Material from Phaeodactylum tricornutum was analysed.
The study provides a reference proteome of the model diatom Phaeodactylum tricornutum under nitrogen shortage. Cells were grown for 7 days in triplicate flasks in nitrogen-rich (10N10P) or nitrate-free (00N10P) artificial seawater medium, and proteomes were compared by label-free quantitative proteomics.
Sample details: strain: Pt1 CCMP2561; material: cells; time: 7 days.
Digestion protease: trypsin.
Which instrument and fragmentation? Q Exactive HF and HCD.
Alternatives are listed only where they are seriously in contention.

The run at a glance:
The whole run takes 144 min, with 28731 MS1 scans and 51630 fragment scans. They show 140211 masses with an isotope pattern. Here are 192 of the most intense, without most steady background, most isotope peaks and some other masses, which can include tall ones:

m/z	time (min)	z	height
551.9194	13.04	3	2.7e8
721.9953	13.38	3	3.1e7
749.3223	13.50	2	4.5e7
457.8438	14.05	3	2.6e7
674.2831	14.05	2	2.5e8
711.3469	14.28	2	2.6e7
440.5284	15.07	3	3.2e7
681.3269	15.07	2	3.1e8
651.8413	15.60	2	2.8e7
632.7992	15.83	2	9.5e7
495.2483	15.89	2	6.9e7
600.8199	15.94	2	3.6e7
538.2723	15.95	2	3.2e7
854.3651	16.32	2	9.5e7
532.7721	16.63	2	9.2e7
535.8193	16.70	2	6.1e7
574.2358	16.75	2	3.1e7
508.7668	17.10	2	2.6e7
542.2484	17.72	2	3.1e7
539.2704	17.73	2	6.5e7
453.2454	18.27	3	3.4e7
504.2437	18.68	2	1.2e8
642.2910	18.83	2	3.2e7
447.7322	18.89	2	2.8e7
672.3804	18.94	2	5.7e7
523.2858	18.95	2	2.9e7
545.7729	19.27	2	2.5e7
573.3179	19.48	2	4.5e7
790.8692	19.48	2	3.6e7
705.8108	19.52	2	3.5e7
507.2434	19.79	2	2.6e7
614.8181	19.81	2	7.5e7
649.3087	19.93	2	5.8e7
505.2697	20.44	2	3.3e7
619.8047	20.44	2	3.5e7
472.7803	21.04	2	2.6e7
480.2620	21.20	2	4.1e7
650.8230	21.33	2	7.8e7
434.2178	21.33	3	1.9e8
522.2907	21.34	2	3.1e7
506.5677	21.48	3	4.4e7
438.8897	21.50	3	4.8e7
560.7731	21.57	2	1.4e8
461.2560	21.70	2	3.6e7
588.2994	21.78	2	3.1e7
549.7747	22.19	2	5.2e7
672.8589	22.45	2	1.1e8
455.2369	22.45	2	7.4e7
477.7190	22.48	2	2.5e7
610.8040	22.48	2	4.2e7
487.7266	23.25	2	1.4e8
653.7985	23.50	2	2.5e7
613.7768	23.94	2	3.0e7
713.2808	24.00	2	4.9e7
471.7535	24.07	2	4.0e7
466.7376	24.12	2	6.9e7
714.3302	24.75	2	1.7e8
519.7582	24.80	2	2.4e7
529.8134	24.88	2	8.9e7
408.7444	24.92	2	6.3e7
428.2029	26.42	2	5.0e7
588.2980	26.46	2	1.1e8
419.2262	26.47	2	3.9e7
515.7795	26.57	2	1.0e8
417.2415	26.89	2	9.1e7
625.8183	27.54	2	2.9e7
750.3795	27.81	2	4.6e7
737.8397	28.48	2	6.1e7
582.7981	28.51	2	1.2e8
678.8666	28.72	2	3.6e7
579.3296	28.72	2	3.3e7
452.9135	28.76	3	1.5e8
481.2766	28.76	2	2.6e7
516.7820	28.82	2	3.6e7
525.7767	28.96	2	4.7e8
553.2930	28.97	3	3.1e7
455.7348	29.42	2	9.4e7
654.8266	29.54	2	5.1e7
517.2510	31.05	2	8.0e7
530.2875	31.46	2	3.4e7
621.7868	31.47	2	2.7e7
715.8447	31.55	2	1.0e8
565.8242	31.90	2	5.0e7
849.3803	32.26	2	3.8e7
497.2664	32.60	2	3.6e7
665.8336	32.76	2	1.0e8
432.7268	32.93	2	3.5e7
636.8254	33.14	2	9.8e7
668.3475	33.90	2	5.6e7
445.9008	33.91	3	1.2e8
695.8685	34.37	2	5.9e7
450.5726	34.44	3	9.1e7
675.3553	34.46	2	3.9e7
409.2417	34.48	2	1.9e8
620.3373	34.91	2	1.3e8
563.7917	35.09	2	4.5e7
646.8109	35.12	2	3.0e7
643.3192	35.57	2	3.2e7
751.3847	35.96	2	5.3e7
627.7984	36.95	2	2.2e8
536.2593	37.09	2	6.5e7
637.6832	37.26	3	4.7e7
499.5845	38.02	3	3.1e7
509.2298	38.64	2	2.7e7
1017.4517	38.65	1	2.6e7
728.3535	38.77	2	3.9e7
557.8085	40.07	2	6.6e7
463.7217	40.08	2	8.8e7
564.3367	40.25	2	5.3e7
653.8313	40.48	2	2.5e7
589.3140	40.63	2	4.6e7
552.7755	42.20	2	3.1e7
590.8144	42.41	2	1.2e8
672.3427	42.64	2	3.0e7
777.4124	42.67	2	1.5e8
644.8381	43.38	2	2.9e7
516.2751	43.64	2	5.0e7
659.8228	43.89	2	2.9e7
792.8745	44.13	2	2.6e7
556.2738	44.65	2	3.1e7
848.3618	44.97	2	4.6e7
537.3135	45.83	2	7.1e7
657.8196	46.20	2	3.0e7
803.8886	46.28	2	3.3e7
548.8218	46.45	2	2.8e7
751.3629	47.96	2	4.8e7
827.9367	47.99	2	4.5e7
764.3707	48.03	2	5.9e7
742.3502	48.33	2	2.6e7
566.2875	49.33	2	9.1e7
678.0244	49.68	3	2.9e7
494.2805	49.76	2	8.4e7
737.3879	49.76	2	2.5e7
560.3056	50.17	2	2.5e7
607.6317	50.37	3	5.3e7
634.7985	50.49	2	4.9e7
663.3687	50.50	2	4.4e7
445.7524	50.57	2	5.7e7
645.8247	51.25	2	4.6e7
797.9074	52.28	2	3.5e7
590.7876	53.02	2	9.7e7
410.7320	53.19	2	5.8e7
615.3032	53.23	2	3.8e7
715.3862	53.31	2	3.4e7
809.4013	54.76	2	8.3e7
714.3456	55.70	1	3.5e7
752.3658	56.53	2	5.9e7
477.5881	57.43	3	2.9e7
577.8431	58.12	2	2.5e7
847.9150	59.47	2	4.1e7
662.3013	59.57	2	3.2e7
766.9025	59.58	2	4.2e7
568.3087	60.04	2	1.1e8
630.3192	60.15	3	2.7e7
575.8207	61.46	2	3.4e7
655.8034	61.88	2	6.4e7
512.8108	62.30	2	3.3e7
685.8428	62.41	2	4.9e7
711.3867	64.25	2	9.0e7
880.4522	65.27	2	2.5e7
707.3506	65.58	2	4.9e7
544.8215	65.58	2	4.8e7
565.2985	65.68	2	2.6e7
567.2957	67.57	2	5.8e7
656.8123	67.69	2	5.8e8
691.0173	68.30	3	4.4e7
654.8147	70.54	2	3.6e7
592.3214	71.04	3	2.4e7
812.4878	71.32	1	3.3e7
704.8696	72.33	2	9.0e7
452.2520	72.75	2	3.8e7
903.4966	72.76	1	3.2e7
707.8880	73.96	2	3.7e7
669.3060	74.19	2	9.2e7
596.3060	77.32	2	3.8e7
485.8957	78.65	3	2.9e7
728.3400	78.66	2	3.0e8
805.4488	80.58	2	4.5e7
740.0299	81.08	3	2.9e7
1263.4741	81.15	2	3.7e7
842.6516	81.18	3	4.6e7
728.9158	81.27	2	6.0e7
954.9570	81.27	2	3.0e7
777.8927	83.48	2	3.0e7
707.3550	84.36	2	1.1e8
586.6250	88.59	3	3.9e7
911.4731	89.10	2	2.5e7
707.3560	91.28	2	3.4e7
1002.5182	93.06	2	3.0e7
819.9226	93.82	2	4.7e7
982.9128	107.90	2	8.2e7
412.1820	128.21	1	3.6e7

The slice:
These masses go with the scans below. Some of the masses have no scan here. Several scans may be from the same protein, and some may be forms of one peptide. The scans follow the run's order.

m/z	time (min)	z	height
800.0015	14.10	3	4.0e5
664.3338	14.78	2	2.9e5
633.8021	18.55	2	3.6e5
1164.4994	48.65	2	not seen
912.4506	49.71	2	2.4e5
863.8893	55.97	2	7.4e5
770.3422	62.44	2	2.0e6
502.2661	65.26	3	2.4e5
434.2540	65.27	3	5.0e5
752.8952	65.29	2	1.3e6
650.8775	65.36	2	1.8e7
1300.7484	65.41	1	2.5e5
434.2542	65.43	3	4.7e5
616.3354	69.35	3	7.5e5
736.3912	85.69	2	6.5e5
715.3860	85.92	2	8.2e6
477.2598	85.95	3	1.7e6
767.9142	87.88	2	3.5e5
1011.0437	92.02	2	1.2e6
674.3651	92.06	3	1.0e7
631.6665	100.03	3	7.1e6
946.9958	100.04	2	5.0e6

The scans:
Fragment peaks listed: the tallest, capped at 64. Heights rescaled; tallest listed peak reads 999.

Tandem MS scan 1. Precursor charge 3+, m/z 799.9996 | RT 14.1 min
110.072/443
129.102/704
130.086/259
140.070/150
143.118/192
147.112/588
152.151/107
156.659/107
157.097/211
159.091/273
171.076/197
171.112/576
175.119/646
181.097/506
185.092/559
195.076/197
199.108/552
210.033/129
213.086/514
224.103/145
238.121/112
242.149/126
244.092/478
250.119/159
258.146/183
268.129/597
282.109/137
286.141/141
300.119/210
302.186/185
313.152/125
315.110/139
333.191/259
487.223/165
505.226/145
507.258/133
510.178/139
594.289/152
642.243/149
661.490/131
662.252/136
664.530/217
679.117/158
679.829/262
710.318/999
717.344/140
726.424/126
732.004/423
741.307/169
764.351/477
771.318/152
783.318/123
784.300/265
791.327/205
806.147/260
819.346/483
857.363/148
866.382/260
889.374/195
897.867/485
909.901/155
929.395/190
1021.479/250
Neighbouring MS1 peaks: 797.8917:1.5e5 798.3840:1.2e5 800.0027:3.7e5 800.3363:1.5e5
Identified fragments:
- 110.072: Imm-H
- 129.102: y1-H2O
- 130.086: y1-NH3
- 147.112: y1
- 159.091: Imm-W
- 213.086: b2-H2O
- 268.129: internal TSP-H2O
- 286.141: internal TSP
- 300.119: b3-H2O
- 333.191: y2
- 507.258: y4
- 594.289: y5
- 642.243: internal PNSNND
- 764.351: y7-CH4SO
- 783.318: y14-H2O++
- 897.867: y16++
- 929.395: y8
Assignment: ETSPTSPNSNNDSHTSM[+15.9949]SSSWK with an M+1 precursor - 90%

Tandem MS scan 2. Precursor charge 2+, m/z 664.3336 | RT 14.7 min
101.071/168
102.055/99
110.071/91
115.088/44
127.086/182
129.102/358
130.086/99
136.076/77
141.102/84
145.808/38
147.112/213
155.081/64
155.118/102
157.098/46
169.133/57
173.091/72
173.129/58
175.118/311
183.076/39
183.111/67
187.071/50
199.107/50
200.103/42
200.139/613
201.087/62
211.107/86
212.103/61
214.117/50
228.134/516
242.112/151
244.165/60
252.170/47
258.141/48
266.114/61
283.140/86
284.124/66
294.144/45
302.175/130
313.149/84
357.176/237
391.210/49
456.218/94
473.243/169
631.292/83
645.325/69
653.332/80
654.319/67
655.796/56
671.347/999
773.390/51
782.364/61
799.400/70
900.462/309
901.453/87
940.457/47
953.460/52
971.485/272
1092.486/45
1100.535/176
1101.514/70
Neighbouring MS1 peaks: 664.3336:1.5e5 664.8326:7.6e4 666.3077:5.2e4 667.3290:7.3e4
Identified fragments:
- 101.071: Imm-Q
- 102.055: Imm-E
- 155.081: internal AT-H2O
- 173.091: internal AT
- 175.118: y1
- 183.076: internal EA-H2O
- 199.107: internal PT
- 200.139: a2
- 201.087: internal EA
- 211.107: b2-NH3
- 212.103: internal PN
- 228.134: b2
- 313.149: internal TPN
- 357.176: b3
- 456.218: y4-NH3
- 473.243: y4
- 653.332: y6-H2O
- 654.319: y6-NH3
- 671.347: y6
- 782.364: y7-NH3
- 799.400: y7
- 900.462: y8
- 971.485: y9
- 1100.535: y10
Assignment: NLEATQPTPNSR - 99%

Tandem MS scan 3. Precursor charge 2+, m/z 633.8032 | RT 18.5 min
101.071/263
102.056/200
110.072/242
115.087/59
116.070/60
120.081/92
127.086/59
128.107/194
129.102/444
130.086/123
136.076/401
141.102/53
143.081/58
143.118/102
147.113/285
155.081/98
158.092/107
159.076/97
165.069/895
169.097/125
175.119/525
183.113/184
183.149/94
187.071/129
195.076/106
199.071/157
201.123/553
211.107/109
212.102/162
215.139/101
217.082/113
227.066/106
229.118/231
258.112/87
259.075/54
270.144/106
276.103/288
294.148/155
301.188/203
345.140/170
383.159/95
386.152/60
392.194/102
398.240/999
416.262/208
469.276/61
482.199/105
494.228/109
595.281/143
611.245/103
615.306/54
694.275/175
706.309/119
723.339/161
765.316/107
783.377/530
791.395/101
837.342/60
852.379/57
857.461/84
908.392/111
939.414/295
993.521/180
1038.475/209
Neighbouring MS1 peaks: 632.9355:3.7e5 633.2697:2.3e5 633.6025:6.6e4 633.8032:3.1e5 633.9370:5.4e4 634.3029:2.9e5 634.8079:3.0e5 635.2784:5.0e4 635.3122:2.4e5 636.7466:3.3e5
Identified fragments:
- 101.071: Imm-Q
- 102.056: a1
- 136.076: Imm-Y
- 158.092: y1-NH3
- 175.119: y1
- 201.123: a2
- 211.107: b2-H2O
- 229.118: b2
- 345.140: internal SEQ
- 595.281: y5
- 706.309: y6-NH3
- 723.339: y6
- 852.379: y7
- 939.414: y8
- 1038.475: y9
Assignment: EVVSEQAYADR - 99%

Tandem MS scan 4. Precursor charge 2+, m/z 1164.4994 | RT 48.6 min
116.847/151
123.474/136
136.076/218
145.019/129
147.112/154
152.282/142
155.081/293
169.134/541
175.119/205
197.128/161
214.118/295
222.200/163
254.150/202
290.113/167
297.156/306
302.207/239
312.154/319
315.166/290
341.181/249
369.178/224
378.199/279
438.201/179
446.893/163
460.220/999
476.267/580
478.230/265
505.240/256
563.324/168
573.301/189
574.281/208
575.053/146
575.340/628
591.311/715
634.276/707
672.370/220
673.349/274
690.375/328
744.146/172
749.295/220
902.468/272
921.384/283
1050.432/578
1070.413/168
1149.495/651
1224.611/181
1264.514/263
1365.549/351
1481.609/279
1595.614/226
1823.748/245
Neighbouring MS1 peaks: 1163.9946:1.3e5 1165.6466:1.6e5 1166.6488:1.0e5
Identified fragments:
- 136.076: Imm-Y
- 175.119: y1
- 254.150: internal GPV
- 290.113: b3-H2O
- 312.154: internal PVD
- 341.181: internal SGPV
- 369.178: internal GPVD
- 505.240: y4
- 634.276: y5
- 749.295: y6
- 921.384: y8
- 1050.432: y9
- 1149.495: y10
- 1264.514: y11
- 1595.614: y14
- 1823.748: y16
Assignment: YSGPVDLDDTDVETADESNER with an M+1 precursor - 99%

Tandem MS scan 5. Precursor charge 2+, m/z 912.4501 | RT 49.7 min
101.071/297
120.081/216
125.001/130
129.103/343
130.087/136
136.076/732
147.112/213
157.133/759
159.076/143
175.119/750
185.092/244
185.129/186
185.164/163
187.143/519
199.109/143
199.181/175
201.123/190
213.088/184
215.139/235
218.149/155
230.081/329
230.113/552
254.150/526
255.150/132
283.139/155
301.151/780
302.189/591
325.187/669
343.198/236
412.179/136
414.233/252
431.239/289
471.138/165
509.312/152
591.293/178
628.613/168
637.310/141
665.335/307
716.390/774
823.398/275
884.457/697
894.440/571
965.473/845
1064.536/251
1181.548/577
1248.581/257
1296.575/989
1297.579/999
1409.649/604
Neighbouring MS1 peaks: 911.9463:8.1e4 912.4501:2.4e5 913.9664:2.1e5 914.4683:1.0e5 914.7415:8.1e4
Identified fragments:
- 101.071: Imm-Q
- 120.081: Imm-F
- 157.133: a2
- 159.076: internal SA
- 175.119: y1
- 185.129: b2
- 201.123: internal IS
- 230.113: internal SAA
- 254.150: b3-H2O
- 301.151: internal AASA
- 325.187: b4-H2O
- 343.198: b4
- 414.233: b5
- 431.239: y3
- 509.312: b6-H2O
- 591.293: y11++
- 665.335: y5
- 823.398: y7
- 894.440: y8
- 965.473: y9
- 1181.548: y11
- 1296.575: y12
- 1297.579: y12 13C
- 1409.649: y13
Assignment: AISAAIDSEAASASFQQR with an M+1 precursor - 99%

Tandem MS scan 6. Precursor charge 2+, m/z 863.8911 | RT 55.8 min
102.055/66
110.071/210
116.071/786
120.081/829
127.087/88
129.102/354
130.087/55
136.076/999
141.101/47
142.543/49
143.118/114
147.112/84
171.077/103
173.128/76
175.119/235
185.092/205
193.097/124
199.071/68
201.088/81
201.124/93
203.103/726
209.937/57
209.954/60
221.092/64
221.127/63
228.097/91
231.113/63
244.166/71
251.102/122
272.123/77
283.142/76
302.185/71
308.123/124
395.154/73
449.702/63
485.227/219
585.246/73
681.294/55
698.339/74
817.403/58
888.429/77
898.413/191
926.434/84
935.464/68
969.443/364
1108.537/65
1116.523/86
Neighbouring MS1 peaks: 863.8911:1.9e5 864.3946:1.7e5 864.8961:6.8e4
Identified fragments:
- 102.055: Imm-E
- 110.071: Imm-H
- 116.071: y1
- 120.081: Imm-F
- 136.076: Imm-Y
- 185.092: y2-H2O
- 193.097: internal GY-CO
- 201.088: internal AE
- 203.103: y2
- 221.092: internal GY
- 251.102: internal YS
- 272.123: internal AEA
- 308.123: internal SGY
- 395.154: internal SGYS
- 449.702: b7++
- 485.227: b8++
- 585.246: b4
- 681.294: b5-NH3
- 698.339: b5
- 898.413: b7
- 969.443: b8
- 1116.523: b9
Assignment: K[+43.0058]M[+15.9949]HEIAEAFTSGYSP - 75%; [+43.0058]-KM[+15.9949]HEIAEAFTSGYSP - 10%

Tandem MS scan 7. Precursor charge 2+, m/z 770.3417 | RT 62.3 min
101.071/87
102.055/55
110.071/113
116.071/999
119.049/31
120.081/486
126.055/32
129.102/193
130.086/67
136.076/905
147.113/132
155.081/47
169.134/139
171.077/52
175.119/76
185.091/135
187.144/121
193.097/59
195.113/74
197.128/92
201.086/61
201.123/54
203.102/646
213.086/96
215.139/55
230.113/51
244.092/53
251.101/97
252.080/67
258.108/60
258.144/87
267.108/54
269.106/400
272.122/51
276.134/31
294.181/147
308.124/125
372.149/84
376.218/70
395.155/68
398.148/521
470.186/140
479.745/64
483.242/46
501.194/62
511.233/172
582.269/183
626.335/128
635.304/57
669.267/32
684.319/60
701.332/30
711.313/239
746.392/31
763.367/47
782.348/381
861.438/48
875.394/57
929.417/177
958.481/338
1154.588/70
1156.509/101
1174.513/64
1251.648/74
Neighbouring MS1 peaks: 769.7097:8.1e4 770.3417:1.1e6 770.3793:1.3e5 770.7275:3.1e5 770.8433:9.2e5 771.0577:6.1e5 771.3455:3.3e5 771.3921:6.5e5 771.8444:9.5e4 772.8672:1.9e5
Identified fragments:
- 102.055: Imm-E
- 110.071: Imm-H
- 116.071: y1
- 120.081: Imm-F
- 136.076: Imm-Y
- 185.091: y2-H2O
- 201.086: internal AE
- 203.102: y2
- 251.101: internal YS
- 267.108: internal HE
- 269.106: b2
- 272.122: internal AEA
- 308.124: internal SGY
- 395.155: internal SGYS
- 398.148: b3
- 511.233: b4
- 582.269: b5
- 711.313: b6
- 782.348: b7
- 929.417: b8
- 1156.509: b11-H2O
- 1174.513: b11
Assignment: MHEIAEAFTSGYSP - 99%

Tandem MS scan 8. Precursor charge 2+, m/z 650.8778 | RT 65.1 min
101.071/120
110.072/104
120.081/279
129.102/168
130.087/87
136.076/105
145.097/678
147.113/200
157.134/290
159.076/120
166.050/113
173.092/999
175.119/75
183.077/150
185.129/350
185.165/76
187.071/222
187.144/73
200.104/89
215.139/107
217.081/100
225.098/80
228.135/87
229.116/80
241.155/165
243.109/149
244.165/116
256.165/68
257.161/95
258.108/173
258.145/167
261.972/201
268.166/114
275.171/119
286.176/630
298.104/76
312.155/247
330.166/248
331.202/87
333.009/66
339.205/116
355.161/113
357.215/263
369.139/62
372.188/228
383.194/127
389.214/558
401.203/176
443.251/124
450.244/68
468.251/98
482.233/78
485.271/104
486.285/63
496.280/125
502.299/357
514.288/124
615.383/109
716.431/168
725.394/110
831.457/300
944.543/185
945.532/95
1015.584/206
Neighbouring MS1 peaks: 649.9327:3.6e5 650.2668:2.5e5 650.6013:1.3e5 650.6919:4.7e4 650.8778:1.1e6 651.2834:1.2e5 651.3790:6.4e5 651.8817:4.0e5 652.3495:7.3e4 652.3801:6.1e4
Identified fragments:
- 101.071: Imm-Q
- 129.102: y1-H2O
- 130.087: y1-NH3
- 145.097: a2
- 147.113: y1
- 157.134: internal AI-CO
- 173.092: b2
- 185.129: internal AI
- 187.144: internal TI-CO
- 215.139: internal TI
- 217.081: internal DT
- 228.135: internal IN
- 229.116: internal ID
- 243.109: internal NQ
- 256.165: internal AIA
- 257.161: y2-H2O
- 258.145: y2-NH3
- 268.166: b3-H2O
- 275.171: y2
- 286.176: b3
- 312.155: internal IDT-H2O
- 330.166: internal IDT
- 339.205: b4-H2O
- 357.215: b4
- 372.188: y3-NH3
- 389.214: y3
- 401.203: internal AIDT
- 443.251: internal IDTI
- 485.271: y4-NH3
- 502.299: y4
- 615.383: y5
- 716.431: y6
- 831.457: y7
- 944.543: y8
- 1015.584: y9
Assignment: TAIAIDTIINQK - 99%

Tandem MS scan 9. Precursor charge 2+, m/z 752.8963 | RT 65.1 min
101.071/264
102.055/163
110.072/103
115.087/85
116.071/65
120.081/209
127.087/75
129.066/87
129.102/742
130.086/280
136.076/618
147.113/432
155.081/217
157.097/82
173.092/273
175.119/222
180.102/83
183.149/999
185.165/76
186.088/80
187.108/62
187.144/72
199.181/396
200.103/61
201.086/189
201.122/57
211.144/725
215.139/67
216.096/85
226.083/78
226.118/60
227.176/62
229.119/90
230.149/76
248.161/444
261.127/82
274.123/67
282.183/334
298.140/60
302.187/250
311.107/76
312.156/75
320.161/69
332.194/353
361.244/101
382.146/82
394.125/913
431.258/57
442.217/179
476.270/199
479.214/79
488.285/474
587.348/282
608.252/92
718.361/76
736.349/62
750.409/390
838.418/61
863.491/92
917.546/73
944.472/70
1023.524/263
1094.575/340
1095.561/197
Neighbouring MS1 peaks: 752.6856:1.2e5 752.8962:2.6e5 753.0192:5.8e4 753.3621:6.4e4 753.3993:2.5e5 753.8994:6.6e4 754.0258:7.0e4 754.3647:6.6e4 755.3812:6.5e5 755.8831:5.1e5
Identified fragments:
- 101.071: Imm-Q
- 102.055: Imm-E
- 129.102: y1-H2O
- 130.086: y1-NH3
- 136.076: Imm-Y
- 147.113: y1
- 173.092: a2
- 201.086: b2
- 282.183: internal PLA
- 298.140: b3
- 320.161: internal YVG
- 332.194: y3
- 431.258: y4
- 488.285: y5
- 587.348: y6
- 718.361: internal PLAC[+57.0215]IY
- 750.409: y7
- 863.491: y8
- 1023.524: y9
- 1094.575: y10
Assignment: AEPLAC[+57.0215]IYVGVGQK - 99%

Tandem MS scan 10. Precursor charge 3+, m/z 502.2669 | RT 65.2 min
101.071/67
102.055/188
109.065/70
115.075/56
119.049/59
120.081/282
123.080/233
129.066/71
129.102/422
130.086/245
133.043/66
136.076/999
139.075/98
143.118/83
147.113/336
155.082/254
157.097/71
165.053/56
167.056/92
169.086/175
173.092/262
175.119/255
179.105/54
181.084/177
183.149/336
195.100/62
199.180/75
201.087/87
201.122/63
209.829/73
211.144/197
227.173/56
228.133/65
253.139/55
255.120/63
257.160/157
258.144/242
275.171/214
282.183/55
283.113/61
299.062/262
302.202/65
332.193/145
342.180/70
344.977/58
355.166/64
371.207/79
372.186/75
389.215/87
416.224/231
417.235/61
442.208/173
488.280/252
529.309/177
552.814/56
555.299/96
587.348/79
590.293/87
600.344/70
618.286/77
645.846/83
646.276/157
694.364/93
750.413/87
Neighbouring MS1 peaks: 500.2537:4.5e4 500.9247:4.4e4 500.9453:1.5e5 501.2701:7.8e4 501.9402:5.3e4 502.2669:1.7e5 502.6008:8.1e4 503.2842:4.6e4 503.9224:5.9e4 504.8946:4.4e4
Same neutral mass as scan 9, at another charge and at about the same time. Shared peaks include scan 9's b2, y1, y3, y5, y6 and y7.
Identified fragments:
- 101.071: Imm-Q
- 102.055: Imm-E
- 129.102: y1-H2O
- 130.086: y1-NH3
- 133.043: Imm-C(cam)
- 136.076: Imm-Y
- 147.113: y1
- 173.092: a2
- 201.087: b2
- 257.160: y2-H2O
- 258.144: y2-NH3
- 275.171: y2
- 282.183: internal PLA
- 332.193: y3
- 442.208: internal PLAC[+57.0215]
- 488.280: y5
- 555.299: internal PLAC[+57.0215]I
- 587.348: y6
- 750.413: y7
Assignment: AEPLAC[+57.0215]IYVGVGQK - 99%

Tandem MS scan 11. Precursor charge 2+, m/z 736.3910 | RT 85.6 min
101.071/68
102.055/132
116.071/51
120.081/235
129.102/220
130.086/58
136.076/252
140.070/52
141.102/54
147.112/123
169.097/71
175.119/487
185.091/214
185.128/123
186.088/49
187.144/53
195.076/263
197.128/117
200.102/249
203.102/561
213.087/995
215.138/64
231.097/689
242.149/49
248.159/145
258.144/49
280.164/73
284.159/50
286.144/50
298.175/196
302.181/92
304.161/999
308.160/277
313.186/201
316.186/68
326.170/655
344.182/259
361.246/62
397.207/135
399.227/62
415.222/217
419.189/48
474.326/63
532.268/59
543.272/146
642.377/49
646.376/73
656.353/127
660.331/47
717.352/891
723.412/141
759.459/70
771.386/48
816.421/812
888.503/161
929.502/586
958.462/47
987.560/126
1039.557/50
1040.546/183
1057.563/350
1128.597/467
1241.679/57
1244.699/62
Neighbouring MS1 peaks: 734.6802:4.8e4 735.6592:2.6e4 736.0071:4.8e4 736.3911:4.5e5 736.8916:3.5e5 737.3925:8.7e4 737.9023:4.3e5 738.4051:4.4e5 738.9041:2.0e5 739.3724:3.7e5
Identified fragments:
- 101.071: Imm-Q
- 102.055: a1
- 175.119: y1
- 185.128: internal IA
- 186.088: internal GQ
- 187.144: internal TI-CO
- 197.128: internal TI-H2O
- 200.102: internal AQ
- 203.102: a2
- 213.087: b2-H2O
- 215.138: internal TI
- 231.097: b2
- 242.149: internal QL
- 304.161: y2
- 313.186: internal IAQ
- 316.186: a3
- 326.170: b3-H2O
- 344.182: b3
- 397.207: b4-H2O
- 415.222: b4
- 419.189: y3
- 532.268: y4
- 543.272: b5
- 656.353: b6
- 660.331: y5
- 717.352: y6
- 816.421: y7
- 929.502: y8
- 1039.557: y9-H2O
- 1040.546: y9-NH3
- 1057.563: y9
- 1128.597: y10
- 1241.679: y11
Assignment: [+42.0106]-STIAQLVGQLDER - 85%

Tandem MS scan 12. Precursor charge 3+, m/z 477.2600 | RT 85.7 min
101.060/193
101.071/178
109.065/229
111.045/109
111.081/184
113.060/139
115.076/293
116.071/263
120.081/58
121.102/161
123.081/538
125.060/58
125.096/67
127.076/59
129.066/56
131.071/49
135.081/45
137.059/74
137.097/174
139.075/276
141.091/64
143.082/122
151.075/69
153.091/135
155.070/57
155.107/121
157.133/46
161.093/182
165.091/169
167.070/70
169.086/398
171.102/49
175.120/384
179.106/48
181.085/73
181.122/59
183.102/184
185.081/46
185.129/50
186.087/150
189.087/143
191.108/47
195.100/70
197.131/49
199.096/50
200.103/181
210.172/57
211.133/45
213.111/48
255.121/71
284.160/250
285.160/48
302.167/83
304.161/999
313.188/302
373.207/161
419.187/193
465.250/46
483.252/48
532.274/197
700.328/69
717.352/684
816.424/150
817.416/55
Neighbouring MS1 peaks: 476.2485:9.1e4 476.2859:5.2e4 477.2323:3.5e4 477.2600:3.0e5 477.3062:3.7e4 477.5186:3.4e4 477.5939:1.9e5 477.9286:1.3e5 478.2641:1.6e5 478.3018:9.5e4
Relative to scan 11, the neutral mass is about 42.01 Da lighter. Shared peaks include scan 11's y1, y2, y3, y4, y6 and y7. Shifted by that mass: that scan's b2 to 189.087, b3 to 302.167, b4 to 373.207.
Identified fragments:
- 101.071: Imm-Q
- 161.093: a2
- 175.120: y1
- 189.087: b2
- 284.160: b3-H2O
- 302.167: b3
- 304.161: y2
- 313.188: internal IAQ
- 373.207: b4
- 419.187: y3
- 465.250: y8++
- 483.252: b5-H2O
- 532.274: y4
- 700.328: y6-NH3
- 717.352: y6
- 816.424: y7
Assignment: STIAQLVGQLDER - 99%

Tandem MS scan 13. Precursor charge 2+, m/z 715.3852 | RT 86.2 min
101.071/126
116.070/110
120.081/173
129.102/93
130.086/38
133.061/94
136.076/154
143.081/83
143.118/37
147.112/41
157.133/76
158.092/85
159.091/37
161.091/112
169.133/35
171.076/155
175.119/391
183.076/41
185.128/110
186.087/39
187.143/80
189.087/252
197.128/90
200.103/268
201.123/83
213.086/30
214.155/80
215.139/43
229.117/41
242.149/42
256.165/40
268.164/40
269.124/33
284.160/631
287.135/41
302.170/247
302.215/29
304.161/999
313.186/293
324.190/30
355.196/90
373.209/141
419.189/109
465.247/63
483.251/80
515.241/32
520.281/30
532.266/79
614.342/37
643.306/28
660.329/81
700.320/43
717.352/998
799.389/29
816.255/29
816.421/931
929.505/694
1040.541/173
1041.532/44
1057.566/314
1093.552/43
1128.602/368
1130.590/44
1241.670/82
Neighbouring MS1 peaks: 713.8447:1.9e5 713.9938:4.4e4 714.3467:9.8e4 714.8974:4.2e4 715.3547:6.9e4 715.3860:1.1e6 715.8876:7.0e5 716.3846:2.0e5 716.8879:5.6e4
Same neutral mass as scan 12, in a different charge state. The peaks in common include that scan's b3, b4, y1, y2, y3, y4, y6 and y7.
Identified fragments:
- 101.071: Imm-Q
- 157.133: internal IA-CO
- 158.092: y1-NH3
- 161.091: a2
- 171.076: b2-H2O
- 175.119: y1
- 185.128: internal IA
- 186.087: internal GQ
- 187.143: internal TI-CO
- 189.087: b2
- 197.128: internal TI-H2O
- 200.103: internal AQ
- 201.123: internal LD-CO
- 214.155: internal QL-CO
- 215.139: internal TI
- 229.117: internal LD
- 242.149: internal QL
- 284.160: b3-H2O
- 287.135: y2-NH3
- 302.170: b3
- 304.161: y2
- 313.186: internal IAQ
- 355.196: b4-H2O
- 373.209: b4
- 419.189: y3
- 483.251: b5-H2O
- 515.241: y4-NH3
- 520.281: y9-H2O++
- 532.266: y4
- 614.342: b6
- 643.306: y5-NH3
- 660.329: y5
- 700.320: y6-NH3
- 717.352: y6
- 799.389: y7-NH3
- 816.421: y7
- 929.505: y8
- 1040.541: y9-NH3
- 1057.566: y9
- 1128.602: y10
- 1241.670: y11
Assignment: STIAQLVGQLDER - 99%

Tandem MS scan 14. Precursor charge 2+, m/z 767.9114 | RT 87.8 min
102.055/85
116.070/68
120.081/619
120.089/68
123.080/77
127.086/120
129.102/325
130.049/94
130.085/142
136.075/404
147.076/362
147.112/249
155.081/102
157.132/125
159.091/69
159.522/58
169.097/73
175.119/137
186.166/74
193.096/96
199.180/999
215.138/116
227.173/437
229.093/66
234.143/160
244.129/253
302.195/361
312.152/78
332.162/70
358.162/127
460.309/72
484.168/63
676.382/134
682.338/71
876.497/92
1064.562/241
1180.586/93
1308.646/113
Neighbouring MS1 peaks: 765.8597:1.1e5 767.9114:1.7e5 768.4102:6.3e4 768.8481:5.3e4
Identified fragments:
- 102.055: Imm-E
- 129.102: y1-H2O
- 130.085: y1-NH3
- 147.112: y1
- 199.180: a2
- 227.173: b2
- 234.143: y2
- 460.309: y4
- 676.382: y6
- 876.497: y8
- 1308.646: y12
Assignment: LLEDSTSLTDLLSK - 90%

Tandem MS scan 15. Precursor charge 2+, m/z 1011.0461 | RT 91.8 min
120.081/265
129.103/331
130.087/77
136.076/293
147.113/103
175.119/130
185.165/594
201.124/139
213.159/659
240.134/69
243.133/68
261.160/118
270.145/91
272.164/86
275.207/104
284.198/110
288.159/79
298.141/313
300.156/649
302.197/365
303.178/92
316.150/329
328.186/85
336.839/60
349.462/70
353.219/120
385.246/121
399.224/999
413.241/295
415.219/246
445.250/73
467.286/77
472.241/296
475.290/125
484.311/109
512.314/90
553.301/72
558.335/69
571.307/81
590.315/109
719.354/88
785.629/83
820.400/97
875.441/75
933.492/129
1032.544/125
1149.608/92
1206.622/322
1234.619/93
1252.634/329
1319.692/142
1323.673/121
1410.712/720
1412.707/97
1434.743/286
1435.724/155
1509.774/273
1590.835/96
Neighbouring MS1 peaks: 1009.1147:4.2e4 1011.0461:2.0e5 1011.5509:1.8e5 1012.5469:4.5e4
Identified fragments:
- 129.103: y1-H2O
- 130.087: y1-NH3
- 136.076: Imm-Y
- 147.113: y1
- 185.165: a2
- 213.159: b2
- 275.207: y2
- 284.198: b3
- 300.156: internal LAD
- 328.186: internal DIV
- 399.224: b4
- 413.241: internal LADI
- 415.219: internal DIVS
- 475.290: y4
- 484.311: a5
- 512.314: b5
- 590.315: y5
- 719.354: y6
- 820.400: y7
- 933.492: y8
- 1032.544: y9
- 1234.619: y11-H2O
- 1252.634: y11
- 1323.673: y12
- 1410.712: y13
- 1509.774: y14
Assignment: VLADIVSAGYVLTEDAEKK - 99%

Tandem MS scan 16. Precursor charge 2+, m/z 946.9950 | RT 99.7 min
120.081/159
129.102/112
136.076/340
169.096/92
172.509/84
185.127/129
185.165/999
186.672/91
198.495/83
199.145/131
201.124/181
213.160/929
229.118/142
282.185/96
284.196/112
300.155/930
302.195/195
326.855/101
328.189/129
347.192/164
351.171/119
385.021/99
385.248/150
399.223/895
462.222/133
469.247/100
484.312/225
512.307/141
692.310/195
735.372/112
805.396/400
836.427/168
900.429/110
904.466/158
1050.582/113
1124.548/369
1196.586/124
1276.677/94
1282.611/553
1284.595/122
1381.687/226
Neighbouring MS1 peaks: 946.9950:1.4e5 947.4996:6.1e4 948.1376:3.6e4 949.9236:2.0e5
Against scan 15, this peptide measures about 128.10 Da lighter. The peaks in common include scan 15's b2, b3, b4 and b5. Moved by the same mass: scan 15's y4 to 347.192 (y3 here), y5 to 462.222 (y4 here), y7 to 692.310 (y6 here), y8 to 805.396 (y7 here), y11 to 1124.548 (y10 here).
Identified fragments:
- 129.102: y1-H2O
- 136.076: Imm-Y
- 185.127: internal LA
- 185.165: a2
- 201.124: internal DI-CO
- 213.160: b2
- 229.118: internal DI
- 284.196: b3
- 300.155: internal LAD
- 328.189: internal DIV
- 347.192: y3
- 399.223: b4
- 462.222: y4
- 484.312: a5
- 512.307: b5
- 692.310: y6
- 805.396: y7
- 904.466: y8
- 1124.548: y10
- 1282.611: y12
- 1381.687: y13
Assignment: VLADIVSAGYVLTEDAEK - 99%

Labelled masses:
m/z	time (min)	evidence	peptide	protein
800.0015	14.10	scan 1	ETSPTSPNSNNDSHTSM[+15.9949]SSSWK with an M+1 precursor	PDZ domain-containing protein (A0A8J9X1N9)
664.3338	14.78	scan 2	NLEATQPTPNSR	PDZ domain-containing protein (A0A8J9X1N9)
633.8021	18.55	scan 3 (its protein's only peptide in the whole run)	EVVSEQAYADR	Uncharacterized protein (B7FSD3) (rests on one peptide)
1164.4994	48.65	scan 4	YSGPVDLDDTDVETADESNER with an M+1 precursor	PDZ domain-containing protein (A0A8J9X1N9)
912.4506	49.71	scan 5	AISAAIDSEAASASFQQR with an M+1 precursor	PDZ domain-containing protein (A0A8J9X1N9)
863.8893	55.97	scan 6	K[+43.0058]M[+15.9949]HEIAEAFTSGYSP (site uncertain)	ATP synthase subunit alpha (A0A8J9S2W4)
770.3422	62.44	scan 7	MHEIAEAFTSGYSP	ATP synthase subunit alpha (A0A8J9S2W4)
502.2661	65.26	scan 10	AEPLAC[+57.0215]IYVGVGQK	ATP synthase subunit alpha (A0A8J9S2W4)
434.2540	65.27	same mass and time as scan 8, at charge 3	TAIAIDTIINQK	ATP synthase subunit alpha (A0A8J9S2W4)
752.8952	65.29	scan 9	AEPLAC[+57.0215]IYVGVGQK	ATP synthase subunit alpha (A0A8J9S2W4)
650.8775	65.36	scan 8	TAIAIDTIINQK	ATP synthase subunit alpha (A0A8J9S2W4)
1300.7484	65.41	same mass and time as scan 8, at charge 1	TAIAIDTIINQK	ATP synthase subunit alpha (A0A8J9S2W4)
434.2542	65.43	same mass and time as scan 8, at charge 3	TAIAIDTIINQK	ATP synthase subunit alpha (A0A8J9S2W4)
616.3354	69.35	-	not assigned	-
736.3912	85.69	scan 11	[+42.0106]-STIAQLVGQLDER	ATP synthase subunit alpha (A0A8J9S2W4)
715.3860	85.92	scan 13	STIAQLVGQLDER	ATP synthase subunit alpha (A0A8J9S2W4)
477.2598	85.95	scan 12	STIAQLVGQLDER	ATP synthase subunit alpha (A0A8J9S2W4)
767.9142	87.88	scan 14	LLEDSTSLTDLLSK	PDZ domain-containing protein (A0A8J9X1N9)
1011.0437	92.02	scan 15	VLADIVSAGYVLTEDAEKK	ATP synthase subunit alpha (A0A8J9S2W4)
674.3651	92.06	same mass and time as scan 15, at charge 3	VLADIVSAGYVLTEDAEKK	ATP synthase subunit alpha (A0A8J9S2W4)
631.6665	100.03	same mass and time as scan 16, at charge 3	VLADIVSAGYVLTEDAEK	ATP synthase subunit alpha (A0A8J9S2W4)
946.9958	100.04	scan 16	VLADIVSAGYVLTEDAEK	ATP synthase subunit alpha (A0A8J9S2W4)

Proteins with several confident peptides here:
- Scans 1, 2, 4, 5 and 14: 5 peptides of PDZ domain-containing protein (PTTT1_LOCUS9813, A0A8J9X1N9). These scans cover residues 119-139, 310-331, 420-433, 498-509 and 792-809 of its 813 residues.
- Scans 6, 7, 8, 9, 10, 11, 12, 13, 15 and 16: 7 peptides of ATP synthase subunit alpha (PTTT1_LOCUS15819, A0A8J9S2W4). These scans cover residues 194-205, 208-221, 223-235 and 491-523 of its 523 residues.